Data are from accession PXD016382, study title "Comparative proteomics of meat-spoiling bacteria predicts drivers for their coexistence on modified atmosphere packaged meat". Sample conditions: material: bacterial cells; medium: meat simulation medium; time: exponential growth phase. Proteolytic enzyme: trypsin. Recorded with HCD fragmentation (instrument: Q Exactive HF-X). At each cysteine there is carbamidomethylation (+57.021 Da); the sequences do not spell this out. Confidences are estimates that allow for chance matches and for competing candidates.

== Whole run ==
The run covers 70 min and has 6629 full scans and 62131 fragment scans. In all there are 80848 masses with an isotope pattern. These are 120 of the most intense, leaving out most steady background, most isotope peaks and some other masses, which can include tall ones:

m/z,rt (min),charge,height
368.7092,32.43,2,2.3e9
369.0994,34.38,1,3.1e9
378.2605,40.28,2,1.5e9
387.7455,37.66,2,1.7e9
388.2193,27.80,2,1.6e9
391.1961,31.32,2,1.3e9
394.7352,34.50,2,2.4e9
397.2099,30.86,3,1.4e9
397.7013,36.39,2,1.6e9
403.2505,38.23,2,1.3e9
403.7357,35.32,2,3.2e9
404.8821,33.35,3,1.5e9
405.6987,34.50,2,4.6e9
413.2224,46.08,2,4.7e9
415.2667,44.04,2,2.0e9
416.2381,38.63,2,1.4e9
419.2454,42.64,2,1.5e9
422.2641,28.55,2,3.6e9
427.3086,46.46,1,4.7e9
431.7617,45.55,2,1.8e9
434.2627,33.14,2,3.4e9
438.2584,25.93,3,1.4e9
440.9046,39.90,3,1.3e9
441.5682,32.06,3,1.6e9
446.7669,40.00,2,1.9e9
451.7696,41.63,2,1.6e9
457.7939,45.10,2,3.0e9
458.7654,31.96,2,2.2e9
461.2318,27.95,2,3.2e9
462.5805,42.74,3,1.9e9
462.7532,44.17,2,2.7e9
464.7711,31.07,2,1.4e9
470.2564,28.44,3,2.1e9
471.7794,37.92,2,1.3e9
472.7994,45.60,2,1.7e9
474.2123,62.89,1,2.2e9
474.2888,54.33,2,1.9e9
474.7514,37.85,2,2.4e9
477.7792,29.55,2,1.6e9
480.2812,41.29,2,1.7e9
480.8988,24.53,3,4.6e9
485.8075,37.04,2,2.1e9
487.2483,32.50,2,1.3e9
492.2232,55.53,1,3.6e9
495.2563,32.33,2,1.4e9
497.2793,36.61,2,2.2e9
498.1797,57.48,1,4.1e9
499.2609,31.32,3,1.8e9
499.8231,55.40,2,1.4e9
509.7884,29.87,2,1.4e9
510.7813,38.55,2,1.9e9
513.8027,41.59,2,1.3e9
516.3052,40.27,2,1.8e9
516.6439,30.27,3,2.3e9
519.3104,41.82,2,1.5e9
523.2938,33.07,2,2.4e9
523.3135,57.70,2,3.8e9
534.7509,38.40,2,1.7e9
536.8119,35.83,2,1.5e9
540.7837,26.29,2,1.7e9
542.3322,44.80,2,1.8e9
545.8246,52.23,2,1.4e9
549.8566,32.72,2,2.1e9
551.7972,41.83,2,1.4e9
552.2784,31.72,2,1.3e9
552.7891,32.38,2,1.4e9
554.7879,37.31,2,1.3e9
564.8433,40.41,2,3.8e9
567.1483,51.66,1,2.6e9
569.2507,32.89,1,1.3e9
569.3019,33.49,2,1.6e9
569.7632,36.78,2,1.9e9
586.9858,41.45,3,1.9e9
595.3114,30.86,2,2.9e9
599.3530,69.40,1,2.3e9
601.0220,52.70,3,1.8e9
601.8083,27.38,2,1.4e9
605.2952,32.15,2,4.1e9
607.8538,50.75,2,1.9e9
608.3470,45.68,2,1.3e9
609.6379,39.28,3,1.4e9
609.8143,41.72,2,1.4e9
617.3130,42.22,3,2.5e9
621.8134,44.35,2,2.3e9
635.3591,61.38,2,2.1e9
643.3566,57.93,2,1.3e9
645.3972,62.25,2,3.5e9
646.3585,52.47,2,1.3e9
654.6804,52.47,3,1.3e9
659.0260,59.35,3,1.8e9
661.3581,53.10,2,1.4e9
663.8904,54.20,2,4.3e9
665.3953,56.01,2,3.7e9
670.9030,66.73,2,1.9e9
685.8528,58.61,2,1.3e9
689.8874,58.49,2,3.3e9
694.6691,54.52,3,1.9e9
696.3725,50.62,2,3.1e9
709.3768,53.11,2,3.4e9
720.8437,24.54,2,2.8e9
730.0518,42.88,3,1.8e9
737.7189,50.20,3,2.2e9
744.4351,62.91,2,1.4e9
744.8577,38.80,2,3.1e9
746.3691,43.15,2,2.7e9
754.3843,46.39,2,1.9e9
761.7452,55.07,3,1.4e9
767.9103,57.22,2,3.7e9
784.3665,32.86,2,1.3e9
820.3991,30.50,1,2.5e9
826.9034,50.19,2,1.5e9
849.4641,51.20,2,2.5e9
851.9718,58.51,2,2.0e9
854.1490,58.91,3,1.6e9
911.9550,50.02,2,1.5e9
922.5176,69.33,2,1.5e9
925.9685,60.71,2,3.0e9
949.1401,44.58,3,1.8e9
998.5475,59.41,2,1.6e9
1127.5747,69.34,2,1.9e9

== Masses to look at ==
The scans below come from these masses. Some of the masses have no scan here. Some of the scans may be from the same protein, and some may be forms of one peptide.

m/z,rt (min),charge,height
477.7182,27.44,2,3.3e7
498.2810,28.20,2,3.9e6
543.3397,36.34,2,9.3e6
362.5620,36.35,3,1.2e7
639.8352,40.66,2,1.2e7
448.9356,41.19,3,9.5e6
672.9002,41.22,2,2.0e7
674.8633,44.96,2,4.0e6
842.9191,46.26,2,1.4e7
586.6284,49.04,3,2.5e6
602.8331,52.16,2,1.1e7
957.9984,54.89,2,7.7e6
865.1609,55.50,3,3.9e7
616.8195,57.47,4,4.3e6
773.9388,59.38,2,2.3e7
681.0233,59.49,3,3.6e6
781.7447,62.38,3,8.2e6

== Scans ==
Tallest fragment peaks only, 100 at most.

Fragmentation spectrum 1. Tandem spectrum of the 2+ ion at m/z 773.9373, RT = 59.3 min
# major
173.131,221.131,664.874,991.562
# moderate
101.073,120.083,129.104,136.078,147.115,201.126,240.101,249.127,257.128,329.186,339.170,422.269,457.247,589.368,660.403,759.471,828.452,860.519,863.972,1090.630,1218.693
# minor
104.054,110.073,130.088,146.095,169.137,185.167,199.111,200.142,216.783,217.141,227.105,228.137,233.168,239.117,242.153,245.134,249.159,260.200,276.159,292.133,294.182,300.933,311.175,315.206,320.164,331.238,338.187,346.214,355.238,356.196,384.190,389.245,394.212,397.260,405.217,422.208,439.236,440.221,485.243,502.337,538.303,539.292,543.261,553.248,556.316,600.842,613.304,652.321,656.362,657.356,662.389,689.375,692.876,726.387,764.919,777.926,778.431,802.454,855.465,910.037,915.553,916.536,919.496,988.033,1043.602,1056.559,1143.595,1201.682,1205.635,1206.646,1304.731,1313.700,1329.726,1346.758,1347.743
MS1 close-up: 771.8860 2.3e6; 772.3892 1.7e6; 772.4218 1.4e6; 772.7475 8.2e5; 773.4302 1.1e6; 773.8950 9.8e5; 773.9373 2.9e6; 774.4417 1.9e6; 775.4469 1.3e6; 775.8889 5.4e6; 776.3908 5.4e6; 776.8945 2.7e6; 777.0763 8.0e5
Leading candidate: TVQQVMTVASLLEK
Reliability: 99%
Assignments: 147.12 y1; 276.16 y2; 389.25 y3; 589.37 y5; 660.40 y6; 759.47 y7; 860.52 y8; 991.56 y9; 1090.63 y10; 1218.69 y11; 1346.76 y12; 201.13 b2; 329.19 b3; 457.25 b4; 556.32 b5; 129.10 y1-H2O; 130.09 y1-NH3; 600.84 y11-H2O 2+; 1329.73 y12-NH3; 664.87 y12-H2O 2+; 311.18 b3-H2O; 439.24 b4-H2O; 440.22 b4-NH3; 538.30 b5-H2O; 539.29 b5-NH3; 173.13 a2; 200.14 internal-VQ-CO; 228.14 internal-VQ; 257.13 internal-QQ; 356.20 internal-VQQ; 101.07 Imm-Q; 104.05 Imm-M

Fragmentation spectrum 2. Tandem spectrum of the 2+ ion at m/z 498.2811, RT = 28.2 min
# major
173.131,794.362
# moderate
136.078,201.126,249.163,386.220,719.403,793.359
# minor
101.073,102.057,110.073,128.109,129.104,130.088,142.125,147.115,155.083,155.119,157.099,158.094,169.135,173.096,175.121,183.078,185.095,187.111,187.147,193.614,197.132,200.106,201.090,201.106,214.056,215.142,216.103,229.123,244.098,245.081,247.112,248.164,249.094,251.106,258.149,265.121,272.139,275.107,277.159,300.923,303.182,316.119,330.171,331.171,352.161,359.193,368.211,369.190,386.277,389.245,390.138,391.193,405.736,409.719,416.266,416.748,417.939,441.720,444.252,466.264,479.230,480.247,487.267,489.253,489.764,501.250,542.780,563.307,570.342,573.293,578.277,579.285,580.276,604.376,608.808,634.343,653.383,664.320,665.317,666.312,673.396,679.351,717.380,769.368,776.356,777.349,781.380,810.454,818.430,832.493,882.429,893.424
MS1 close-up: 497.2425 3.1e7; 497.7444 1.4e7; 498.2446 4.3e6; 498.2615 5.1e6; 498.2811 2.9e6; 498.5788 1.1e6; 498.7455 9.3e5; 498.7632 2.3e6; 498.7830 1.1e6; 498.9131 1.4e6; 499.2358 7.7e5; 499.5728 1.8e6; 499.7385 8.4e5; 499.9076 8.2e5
Leading candidate: YIDSKLEK
Reliability: 90%
Assignments: 147.12 y1; 389.25 y3; 604.38 y5; 719.40 y6; 832.49 y7; 416.75 y7 2+; 277.16 b2; 129.10 y1-H2O; 130.09 y1-NH3; 258.15 y2-H2O; 249.16 a2; 489.76 precursor-NH3 2+; 102.06 Imm-E; 136.08 Imm-Y
Probably co-isolated: TVEYDPNR (2+), giving 175.12 y1; 201.13 b2; 330.17 b3; 386.22 y3; 501.25 y4; 664.32 y5; 793.36 y6

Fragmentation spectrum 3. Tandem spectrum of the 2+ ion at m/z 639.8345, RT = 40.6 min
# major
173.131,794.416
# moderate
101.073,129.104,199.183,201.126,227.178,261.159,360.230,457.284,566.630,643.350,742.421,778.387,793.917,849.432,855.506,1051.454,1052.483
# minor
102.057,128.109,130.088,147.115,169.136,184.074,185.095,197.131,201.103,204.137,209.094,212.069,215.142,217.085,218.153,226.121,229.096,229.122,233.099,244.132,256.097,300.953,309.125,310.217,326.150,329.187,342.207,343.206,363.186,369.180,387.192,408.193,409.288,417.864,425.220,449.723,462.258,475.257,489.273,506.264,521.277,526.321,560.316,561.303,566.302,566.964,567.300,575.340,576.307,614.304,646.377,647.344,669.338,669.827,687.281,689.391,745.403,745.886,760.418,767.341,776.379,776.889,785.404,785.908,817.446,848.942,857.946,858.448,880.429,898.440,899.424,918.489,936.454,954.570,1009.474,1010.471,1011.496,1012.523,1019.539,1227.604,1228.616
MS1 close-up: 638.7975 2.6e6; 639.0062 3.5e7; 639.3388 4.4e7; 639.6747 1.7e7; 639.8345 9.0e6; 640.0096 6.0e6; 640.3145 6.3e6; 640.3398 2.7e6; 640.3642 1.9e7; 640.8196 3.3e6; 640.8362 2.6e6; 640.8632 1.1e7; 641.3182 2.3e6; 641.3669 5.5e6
Leading candidate: LLDSAMSAENVK selected as M+1
Reliability: 90%
Assignments: 147.12 y1; 360.23 y3; 489.27 y4; 560.32 y5; 647.34 y6; 778.39 y7; 849.43 y8; 425.22 y8 2+; 936.45 y9; 227.18 b2; 342.21 b3; 129.10 y1-H2O; 130.09 y1-NH3; 343.21 y3-NH3; 199.18 a2; 102.06 Imm-E

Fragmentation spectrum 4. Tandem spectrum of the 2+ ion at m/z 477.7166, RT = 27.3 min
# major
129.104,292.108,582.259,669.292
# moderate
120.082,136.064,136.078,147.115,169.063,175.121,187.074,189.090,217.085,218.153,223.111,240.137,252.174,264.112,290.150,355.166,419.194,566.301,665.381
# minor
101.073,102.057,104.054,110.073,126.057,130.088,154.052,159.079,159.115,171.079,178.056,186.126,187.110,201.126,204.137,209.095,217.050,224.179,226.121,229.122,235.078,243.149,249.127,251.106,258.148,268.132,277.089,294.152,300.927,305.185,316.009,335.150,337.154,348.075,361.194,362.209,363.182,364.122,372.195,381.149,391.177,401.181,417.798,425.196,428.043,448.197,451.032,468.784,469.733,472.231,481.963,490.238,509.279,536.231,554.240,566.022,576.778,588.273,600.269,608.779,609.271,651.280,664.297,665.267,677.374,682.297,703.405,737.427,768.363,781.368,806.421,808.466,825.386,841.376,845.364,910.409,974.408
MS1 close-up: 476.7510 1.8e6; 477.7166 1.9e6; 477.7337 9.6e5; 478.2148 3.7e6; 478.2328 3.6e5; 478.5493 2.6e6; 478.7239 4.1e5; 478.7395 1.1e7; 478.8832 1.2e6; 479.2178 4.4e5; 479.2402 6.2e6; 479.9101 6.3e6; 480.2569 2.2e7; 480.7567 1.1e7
Leading candidate: EGVSYEDR
Reliability: 99%
Assignments: 175.12 y1; 290.15 y2; 419.19 y3; 582.26 y4; 669.29 y5; 335.15 y5 2+; 768.36 y6; 825.39 y7; 187.07 b2; 401.18 y3-H2O; 651.28 y5-H2O; 169.06 b2-H2O; 268.13 b3-H2O; 355.17 b4-H2O; 102.06 a1; 159.08 a2; 258.15 a3; 136.08 Imm-Y
Probably co-isolated: SENKEYQEMM(ox)K (3+), giving 147.12 y1; 217.09 b2; 294.15 y2; 425.20 y3; 554.24 y4; 588.27 b5; 682.30 y5; 845.36 y6; 974.41 y7

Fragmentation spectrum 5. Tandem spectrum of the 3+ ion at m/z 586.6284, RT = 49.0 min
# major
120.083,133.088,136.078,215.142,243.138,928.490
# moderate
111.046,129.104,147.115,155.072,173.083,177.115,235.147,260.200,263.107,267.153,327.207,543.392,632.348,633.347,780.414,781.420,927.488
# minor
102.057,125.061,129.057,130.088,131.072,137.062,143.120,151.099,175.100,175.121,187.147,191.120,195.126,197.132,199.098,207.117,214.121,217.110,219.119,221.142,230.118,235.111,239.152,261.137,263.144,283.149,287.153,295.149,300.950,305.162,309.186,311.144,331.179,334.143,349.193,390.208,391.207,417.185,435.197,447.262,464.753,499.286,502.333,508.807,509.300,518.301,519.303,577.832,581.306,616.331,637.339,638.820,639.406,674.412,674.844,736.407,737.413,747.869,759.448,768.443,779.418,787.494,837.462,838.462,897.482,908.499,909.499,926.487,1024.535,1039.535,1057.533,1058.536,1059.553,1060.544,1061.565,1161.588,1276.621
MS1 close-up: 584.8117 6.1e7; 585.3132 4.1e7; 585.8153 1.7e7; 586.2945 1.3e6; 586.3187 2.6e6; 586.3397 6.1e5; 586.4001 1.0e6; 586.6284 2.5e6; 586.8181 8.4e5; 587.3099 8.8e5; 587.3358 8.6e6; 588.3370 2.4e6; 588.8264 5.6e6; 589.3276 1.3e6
Leading candidate: VYFADTYEEHLELK selected as M+1
Reliability: 98%
Assignments: 147.12 y1; 260.20 y2; 195.13 y3 2+; 502.33 y4; 897.48 y7; 1060.54 y8; 1161.59 y9; 581.31 y9 2+; 1276.62 y10; 638.82 y10 2+; 747.87 y12 2+; 263.14 b2; 129.10 y1-H2O; 130.09 y1-NH3; 235.15 a2; 334.14 internal-FAD; 102.06 Imm-E; 120.08 Imm-F; 136.08 Imm-Y

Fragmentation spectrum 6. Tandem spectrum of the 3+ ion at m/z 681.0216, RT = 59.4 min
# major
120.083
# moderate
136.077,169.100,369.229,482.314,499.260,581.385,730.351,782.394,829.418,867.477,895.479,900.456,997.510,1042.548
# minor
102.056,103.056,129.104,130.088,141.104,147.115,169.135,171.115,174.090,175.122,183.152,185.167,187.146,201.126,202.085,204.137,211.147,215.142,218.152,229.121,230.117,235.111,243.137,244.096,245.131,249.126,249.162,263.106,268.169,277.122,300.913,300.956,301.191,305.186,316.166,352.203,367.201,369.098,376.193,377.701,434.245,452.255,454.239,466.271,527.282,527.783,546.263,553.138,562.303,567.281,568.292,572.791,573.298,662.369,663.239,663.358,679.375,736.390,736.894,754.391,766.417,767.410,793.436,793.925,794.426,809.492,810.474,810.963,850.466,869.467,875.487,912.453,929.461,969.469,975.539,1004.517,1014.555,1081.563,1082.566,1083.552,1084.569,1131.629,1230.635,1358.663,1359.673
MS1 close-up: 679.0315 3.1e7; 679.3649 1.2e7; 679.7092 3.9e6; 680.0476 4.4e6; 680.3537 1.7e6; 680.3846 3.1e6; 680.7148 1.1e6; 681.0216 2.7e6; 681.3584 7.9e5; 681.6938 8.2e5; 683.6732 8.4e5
Leading candidate: YRLEGYLFPAVYDFSAK selected as M+2
Reliability: 99%
Assignments: 147.12 y1; 218.15 y2; 305.19 y3; 452.26 y4; 567.28 y5; 730.35 y6; 829.42 y7; 900.46 y8; 997.51 y9; 499.26 y9 2+; 572.79 y10 2+; 562.30 b4; 782.39 b6; 895.48 b7; 1042.55 b8; 736.89 b12 2+; 129.10 y1-H2O; 130.09 y1-NH3; 201.13 y2-NH3; 434.25 y4-H2O; 867.48 a7; 1014.56 a8; 141.10 internal-PA-CO; 169.10 internal-PA; 171.12 internal-AV; 215.14 internal-LE-CO; 235.11 internal-FS; 243.14 internal-LE; 245.13 internal-FP; 263.11 internal-DF; 268.17 internal-PAV; 546.26 internal-PAVYD; 102.06 Imm-E; 120.08 Imm-F; 136.08 Imm-Y; 573.30 y10 2+ isotope

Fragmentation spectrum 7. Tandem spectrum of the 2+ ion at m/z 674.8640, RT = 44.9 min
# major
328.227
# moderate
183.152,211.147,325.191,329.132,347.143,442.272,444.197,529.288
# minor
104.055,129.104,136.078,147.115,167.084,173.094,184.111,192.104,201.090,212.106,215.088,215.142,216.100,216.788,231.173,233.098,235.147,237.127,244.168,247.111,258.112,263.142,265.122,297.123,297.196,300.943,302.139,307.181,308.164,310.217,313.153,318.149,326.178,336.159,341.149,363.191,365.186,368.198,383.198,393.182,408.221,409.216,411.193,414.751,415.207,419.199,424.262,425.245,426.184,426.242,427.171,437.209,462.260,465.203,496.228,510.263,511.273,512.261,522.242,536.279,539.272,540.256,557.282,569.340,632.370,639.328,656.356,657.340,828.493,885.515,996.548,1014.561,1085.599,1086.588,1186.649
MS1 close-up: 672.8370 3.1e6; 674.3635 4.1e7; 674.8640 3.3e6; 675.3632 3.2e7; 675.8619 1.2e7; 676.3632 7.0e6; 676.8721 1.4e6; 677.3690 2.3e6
Leading candidate: no reliable match

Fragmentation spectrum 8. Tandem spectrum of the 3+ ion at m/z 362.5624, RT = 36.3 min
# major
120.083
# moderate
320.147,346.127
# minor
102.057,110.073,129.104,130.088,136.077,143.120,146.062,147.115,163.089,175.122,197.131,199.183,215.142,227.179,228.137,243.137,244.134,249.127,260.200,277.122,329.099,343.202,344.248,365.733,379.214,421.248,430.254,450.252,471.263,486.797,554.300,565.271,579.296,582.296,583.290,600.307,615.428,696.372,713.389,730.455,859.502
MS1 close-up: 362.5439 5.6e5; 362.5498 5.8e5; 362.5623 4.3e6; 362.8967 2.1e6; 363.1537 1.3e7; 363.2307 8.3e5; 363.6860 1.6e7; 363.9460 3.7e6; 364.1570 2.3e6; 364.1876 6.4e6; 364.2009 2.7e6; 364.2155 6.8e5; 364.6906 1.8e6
Leading candidate: ILEDKNIIK
Reliability: 99%
Assignments: 147.12 y1; 260.20 y2; 615.43 y5; 730.46 y6; 365.73 y6 2+; 859.50 y7; 430.25 y7 2+; 486.80 y8 2+; 227.18 b2; 713.39 b6; 129.10 y1-H2O; 130.09 y1-NH3; 421.25 y7-H2O 2+; 696.37 b6-NH3; 199.18 a2; 471.26 internal-DKNI; 102.06 Imm-E

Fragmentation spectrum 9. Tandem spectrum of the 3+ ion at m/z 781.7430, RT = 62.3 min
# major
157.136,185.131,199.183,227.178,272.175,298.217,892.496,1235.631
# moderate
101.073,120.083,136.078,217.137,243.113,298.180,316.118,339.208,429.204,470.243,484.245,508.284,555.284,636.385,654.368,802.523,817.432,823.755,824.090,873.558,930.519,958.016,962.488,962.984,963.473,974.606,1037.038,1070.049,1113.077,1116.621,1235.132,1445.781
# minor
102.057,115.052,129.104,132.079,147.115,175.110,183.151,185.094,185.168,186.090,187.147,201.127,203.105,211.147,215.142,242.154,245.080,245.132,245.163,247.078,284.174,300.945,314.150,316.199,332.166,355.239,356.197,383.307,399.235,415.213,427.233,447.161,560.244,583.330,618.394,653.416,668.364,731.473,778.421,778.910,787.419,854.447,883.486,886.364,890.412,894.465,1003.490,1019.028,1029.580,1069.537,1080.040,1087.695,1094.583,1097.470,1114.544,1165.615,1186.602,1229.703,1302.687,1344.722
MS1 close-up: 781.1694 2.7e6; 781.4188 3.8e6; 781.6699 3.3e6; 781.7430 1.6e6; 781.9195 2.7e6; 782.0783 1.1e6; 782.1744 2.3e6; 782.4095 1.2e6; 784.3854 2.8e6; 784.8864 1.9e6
Leading candidate: IAEDMPLQTDISVLYALGEHK
Reliability: 99%
Assignments: 147.12 y1; 284.17 y2; 470.24 y4; 583.33 y5; 654.37 y6; 817.43 y7; 930.52 y8; 1029.58 y9; 1116.62 y10; 1229.70 y11; 1344.72 y12; 1445.78 y13; 787.42 y14 2+; 892.50 y16 2+; 958.02 y17 2+; 1080.04 y19 2+; 185.13 b2; 429.20 b4; 560.24 b5; 129.10 y1-H2O; 778.42 y14-H2O 2+; 778.91 y14-NH3 2+; 883.49 y16-H2O 2+; 157.14 a2; 242.15 internal-ALG; 316.12 internal-AED; 339.21 internal-PLQ; 447.16 internal-AEDM; 555.28 internal-PLQTD; 101.07 Imm-Q; 102.06 Imm-E; 136.08 Imm-Y
Probably co-isolated: LIAIGGQPFSTLSEYLEHASIEEKPYTK (4+), giving 227.18 b2; 298.22 b3; 508.28 y4; 894.47 y7; 1094.58 y9; 1302.69 y11

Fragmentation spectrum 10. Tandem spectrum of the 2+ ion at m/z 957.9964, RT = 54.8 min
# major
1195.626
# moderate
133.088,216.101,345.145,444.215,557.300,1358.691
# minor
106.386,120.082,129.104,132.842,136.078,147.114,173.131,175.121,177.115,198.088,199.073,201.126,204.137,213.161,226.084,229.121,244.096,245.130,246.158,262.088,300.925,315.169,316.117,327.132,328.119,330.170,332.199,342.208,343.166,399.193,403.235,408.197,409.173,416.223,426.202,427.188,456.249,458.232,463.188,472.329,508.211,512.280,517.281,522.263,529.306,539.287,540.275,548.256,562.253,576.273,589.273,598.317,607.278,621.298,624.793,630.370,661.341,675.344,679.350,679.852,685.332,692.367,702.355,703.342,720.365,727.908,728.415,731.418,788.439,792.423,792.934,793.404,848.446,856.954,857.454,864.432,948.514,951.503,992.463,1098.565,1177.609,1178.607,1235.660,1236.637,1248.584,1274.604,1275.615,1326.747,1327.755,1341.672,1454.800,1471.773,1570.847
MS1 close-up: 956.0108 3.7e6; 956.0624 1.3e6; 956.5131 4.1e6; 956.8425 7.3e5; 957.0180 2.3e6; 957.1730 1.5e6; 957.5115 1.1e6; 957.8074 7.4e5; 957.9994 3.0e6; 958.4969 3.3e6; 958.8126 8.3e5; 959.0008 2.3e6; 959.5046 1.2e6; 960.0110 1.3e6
Leading candidate: TNEVLYPFYGTINAQGK
Reliability: 99%
Assignments: 147.11 y1; 204.14 y2; 332.20 y3; 403.24 y4; 517.28 y5; 630.37 y6; 731.42 y7; 788.44 y8; 951.50 y9; 1098.57 y10; 1195.63 y11; 598.32 y11 2+; 1358.69 y12; 679.85 y12 2+; 1471.77 y13; 1570.85 y14; 216.10 b2; 345.15 b3; 444.22 b4; 557.30 b5; 720.37 b6; 129.10 y1-H2O; 315.17 y3-NH3; 1177.61 y11-H2O; 1178.61 y11-NH3; 1341.67 y12-NH3; 198.09 b2-H2O; 199.07 b2-NH3; 327.13 b3-H2O; 328.12 b3-NH3; 426.20 b4-H2O; 427.19 b4-NH3; 539.29 b5-H2O; 540.28 b5-NH3; 702.36 b6-H2O; 703.34 b6-NH3; 529.31 a5; 692.37 a6; 201.13 internal-EV-CO; 213.16 internal-VL; 226.08 internal-NE-H2O; 229.12 internal-EV; 244.10 internal-NE; 245.13 internal-PF; 342.21 internal-EVL; 343.17 internal-NEV; 408.20 internal-YPF; 456.25 internal-NEVL; 679.35 internal-PFYGTI; 120.08 Imm-F; 136.08 Imm-Y

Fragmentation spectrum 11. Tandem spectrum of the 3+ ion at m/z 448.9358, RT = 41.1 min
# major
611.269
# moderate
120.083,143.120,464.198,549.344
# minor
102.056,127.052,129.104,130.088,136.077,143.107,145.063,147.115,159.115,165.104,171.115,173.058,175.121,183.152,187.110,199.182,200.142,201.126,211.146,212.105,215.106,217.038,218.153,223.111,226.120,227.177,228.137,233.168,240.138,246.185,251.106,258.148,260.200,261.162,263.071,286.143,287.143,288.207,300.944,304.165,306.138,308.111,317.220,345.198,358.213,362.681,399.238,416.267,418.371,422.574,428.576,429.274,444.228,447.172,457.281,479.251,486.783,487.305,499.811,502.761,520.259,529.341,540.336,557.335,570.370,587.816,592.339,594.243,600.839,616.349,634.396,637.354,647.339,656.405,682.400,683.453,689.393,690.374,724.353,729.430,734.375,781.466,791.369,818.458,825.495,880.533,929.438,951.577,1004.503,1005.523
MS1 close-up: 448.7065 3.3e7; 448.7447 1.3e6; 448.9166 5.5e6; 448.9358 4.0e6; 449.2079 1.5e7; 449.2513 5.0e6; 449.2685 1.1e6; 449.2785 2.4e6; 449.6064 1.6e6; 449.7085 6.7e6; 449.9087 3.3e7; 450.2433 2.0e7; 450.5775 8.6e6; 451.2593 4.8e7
Leading candidate: KISVEVPIGSTSK
Reliability: 90%
Assignments: 147.12 y1; 479.25 y5; 592.34 y6; 689.39 y7; 345.20 y7 2+; 557.34 b5; 656.41 b6; 129.10 y1-H2O; 130.09 y1-NH3; 529.34 a5; 102.06 Imm-E
Probably co-isolated: DGLFCER (2+), giving 173.06 b2; 175.12 y1; 286.14 b3; 304.17 y2; 464.20 y3; 611.27 y4; 724.35 y5

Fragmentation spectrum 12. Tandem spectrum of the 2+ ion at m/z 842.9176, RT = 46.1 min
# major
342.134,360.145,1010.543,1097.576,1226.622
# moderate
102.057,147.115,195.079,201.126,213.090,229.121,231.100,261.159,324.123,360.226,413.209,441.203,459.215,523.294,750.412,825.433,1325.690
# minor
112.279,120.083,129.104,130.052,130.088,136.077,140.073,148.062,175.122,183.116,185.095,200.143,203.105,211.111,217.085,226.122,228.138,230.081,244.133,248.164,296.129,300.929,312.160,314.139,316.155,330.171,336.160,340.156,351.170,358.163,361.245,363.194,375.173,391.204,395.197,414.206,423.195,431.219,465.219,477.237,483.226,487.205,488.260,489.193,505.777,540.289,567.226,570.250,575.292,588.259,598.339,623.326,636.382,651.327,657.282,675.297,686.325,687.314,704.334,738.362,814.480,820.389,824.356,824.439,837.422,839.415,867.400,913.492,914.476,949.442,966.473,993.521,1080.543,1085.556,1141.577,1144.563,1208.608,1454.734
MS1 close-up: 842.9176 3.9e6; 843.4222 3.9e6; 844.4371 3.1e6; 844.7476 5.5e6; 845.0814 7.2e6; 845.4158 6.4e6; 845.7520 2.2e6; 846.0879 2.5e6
Leading candidate: ETEVESPYNLYVNK
Reliability: 99%
Assignments: 147.12 y1; 261.16 y2; 360.23 y3; 523.29 y4; 636.38 y5; 913.49 y7; 1010.54 y8; 505.78 y8 2+; 1097.58 y9; 1226.62 y10; 1325.69 y11; 1454.73 y12; 231.10 b2; 360.15 b3; 459.22 b4; 588.26 b5; 675.30 b6; 129.10 y1-H2O; 130.09 y1-NH3; 244.13 y2-NH3; 993.52 y8-NH3; 1080.54 y9-NH3; 540.29 y9-H2O 2+; 1208.61 y10-H2O; 213.09 b2-H2O; 342.13 b3-H2O; 441.20 b4-H2O; 570.25 b5-H2O; 657.28 b6-H2O; 102.06 a1; 203.11 a2; 431.22 a4; 185.10 internal-SP; 200.14 internal-NL-CO; 201.13 internal-EV-CO; 211.11 internal-EV-H2O; 217.09 internal-ES; 228.14 internal-NL; 229.12 internal-EV; 296.13 internal-ESP-H2O; 312.16 internal-TEV-H2O; 314.14 internal-ESP; 316.16 internal-VES; 330.17 internal-TEV; 340.16 internal-EVE-H2O; 358.16 internal-EVE; 375.17 internal-PYN; 391.20 internal-YNL; 413.21 internal-VESP; 488.26 internal-PYNL; 651.33 internal-PYNLY; 136.08 Imm-Y

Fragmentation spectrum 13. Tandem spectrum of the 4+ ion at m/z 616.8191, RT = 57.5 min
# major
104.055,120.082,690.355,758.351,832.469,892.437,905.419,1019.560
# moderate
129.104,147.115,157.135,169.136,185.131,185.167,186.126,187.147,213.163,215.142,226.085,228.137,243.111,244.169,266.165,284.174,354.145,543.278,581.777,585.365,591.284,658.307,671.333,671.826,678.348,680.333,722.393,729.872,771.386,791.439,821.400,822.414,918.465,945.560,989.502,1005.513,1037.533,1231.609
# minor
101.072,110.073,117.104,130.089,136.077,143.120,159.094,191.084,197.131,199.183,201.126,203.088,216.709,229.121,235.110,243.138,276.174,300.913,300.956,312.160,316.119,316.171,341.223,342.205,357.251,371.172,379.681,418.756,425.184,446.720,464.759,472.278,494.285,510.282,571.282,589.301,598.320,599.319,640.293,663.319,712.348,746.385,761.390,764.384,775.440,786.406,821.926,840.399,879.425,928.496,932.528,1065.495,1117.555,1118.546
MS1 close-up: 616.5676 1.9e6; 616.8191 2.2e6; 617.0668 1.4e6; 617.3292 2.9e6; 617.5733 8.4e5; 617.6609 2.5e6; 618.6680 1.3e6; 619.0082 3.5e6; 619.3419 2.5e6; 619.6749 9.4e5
Leading candidate: FKADEVMALVQNQAFLDQMHK selected as M+1
Reliability: 99%
Assignments: 147.12 y1; 284.17 y2; 543.28 y4; 658.31 y5; 771.39 y6; 918.47 y7; 989.50 y8; 1117.56 y9; 1231.61 y10; 680.33 y11 2+; 729.87 y12 2+; 786.41 y13 2+; 821.93 y14 2+; 276.17 b2; 591.28 b5; 690.36 b6; 821.40 b7; 892.44 b8; 446.72 b8 2+; 1005.51 b9; 129.10 y1-H2O; 130.09 y1-NH3; 266.17 y2-H2O; 640.29 y5-H2O; 671.33 y11-H2O 2+; 671.83 y11-NH3 2+; 764.38 b14-H2O 2+; 316.12 internal-ADE; 316.17 internal-MAL; 341.22 internal-LVQ; 371.17 internal-QNQ; 101.07 Imm-Q; 104.06 Imm-M; 110.07 Imm-H; 120.08 Imm-F

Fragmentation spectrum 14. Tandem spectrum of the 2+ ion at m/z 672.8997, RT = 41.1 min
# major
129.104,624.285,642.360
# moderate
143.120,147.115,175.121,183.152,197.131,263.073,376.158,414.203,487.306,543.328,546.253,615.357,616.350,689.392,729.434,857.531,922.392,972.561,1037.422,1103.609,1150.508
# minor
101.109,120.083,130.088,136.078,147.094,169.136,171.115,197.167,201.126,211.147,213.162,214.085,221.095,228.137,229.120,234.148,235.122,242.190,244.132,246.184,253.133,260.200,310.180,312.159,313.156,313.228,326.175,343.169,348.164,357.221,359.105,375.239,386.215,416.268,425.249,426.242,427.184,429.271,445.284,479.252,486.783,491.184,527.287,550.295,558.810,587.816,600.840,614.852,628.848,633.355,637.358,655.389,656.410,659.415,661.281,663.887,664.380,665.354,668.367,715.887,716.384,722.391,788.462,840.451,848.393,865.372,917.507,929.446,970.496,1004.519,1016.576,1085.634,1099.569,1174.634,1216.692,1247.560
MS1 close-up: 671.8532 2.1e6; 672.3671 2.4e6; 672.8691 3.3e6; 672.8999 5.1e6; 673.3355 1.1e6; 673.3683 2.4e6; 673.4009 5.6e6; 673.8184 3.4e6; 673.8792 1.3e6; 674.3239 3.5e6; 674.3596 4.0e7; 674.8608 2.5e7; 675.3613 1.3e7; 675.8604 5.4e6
Same neutral mass as scan 11, at another charge and at about the same time. Shared peaks include that scan's b6, y1, y5 and y7.
Leading candidate: KISVEVPIGSTSK
Reliability: 99%
Assignments: 147.12 y1; 234.15 y2; 479.25 y5; 689.39 y7; 788.46 y8; 917.51 y9; 1016.58 y10; 1103.61 y11; 1216.69 y12; 242.19 b2; 656.41 b6; 129.10 y1-H2O; 130.09 y1-NH3; 101.11 a1; 663.89 precursor-H2O 2+; 664.38 precursor-NH3 2+
Probably co-isolated: VPLDGGFDCPNR (2+), giving 175.12 y1; 197.13 b2; 425.25 b4; 546.25 y4; 661.28 y5; 865.37 y7; 922.39 y8; 1037.42 y9; 1150.51 y10; 1247.56 y11

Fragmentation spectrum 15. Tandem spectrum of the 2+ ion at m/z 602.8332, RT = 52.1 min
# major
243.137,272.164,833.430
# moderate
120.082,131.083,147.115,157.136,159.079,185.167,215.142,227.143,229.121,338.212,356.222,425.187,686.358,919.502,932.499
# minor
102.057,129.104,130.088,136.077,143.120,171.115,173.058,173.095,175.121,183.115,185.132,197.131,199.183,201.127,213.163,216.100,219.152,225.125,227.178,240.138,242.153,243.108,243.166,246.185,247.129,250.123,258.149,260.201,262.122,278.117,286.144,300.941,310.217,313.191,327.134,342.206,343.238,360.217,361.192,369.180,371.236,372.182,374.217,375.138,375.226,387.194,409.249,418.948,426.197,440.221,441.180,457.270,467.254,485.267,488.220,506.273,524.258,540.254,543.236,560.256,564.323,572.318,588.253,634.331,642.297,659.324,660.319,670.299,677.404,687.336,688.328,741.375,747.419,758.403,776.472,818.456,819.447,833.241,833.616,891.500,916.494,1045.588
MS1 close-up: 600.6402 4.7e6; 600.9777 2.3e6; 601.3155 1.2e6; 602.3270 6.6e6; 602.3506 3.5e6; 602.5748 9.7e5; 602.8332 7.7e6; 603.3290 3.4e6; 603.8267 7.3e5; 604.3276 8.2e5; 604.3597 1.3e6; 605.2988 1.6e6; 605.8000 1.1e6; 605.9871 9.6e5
Leading candidate: SALVFNYYVK selected as M+1
Reliability: 99%
Assignments: 147.12 y1; 246.19 y2; 409.25 y3; 572.32 y4; 686.36 y5; 833.43 y6; 932.50 y7; 1045.59 y8; 159.08 b2; 272.16 b3; 371.24 b4; 129.10 y1-H2O; 130.09 y1-NH3; 131.08 a2; 343.24 a4; 361.19 internal-VFN; 425.19 internal-FNY; 441.18 internal-NYY; 524.26 internal-VFNY; 540.25 internal-NYYV; 588.25 internal-FNYY; 120.08 Imm-F; 136.08 Imm-Y

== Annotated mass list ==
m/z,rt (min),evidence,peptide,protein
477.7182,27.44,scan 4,EGVSYEDR,mltG
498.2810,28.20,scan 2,YIDSKLEK,mltG
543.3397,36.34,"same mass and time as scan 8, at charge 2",ILEDKNIIK,mltG
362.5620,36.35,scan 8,ILEDKNIIK,mltG
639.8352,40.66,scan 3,LLDSAMSAENVK selected as M+1,mltG
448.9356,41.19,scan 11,KISVEVPIGSTSK,mltG
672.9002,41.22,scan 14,KISVEVPIGSTSK,mltG
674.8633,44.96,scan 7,unlabelled,-
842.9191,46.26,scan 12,ETEVESPYNLYVNK,mltG
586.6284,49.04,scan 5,VYFADTYEEHLELK selected as M+1,mltG
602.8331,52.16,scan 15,SALVFNYYVK selected as M+1,mltG
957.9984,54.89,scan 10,TNEVLYPFYGTINAQGK,mltG
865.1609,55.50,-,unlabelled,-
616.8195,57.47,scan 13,FKADEVMALVQNQAFLDQMHK selected as M+1,mltG
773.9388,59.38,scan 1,TVQQVMTVASLLEK,mltG
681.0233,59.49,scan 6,YRLEGYLFPAVYDFSAK selected as M+2,mltG
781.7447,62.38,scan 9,IAEDMPLQTDISVLYALGEHK,mltG

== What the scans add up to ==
- Scans 1, 2, 3, 4, 5, 6, 8, 9, 10, 11, 12, 13, 14 and 15: 13 peptides of Endolytic murein transglycosylase (mltG, A0AAW9K061). These scans cover residues 73-85, 90-108, 168-188, 193-221, 235-273, 284-304, 311-324, 362-375 and 378-385 of its 385 residues.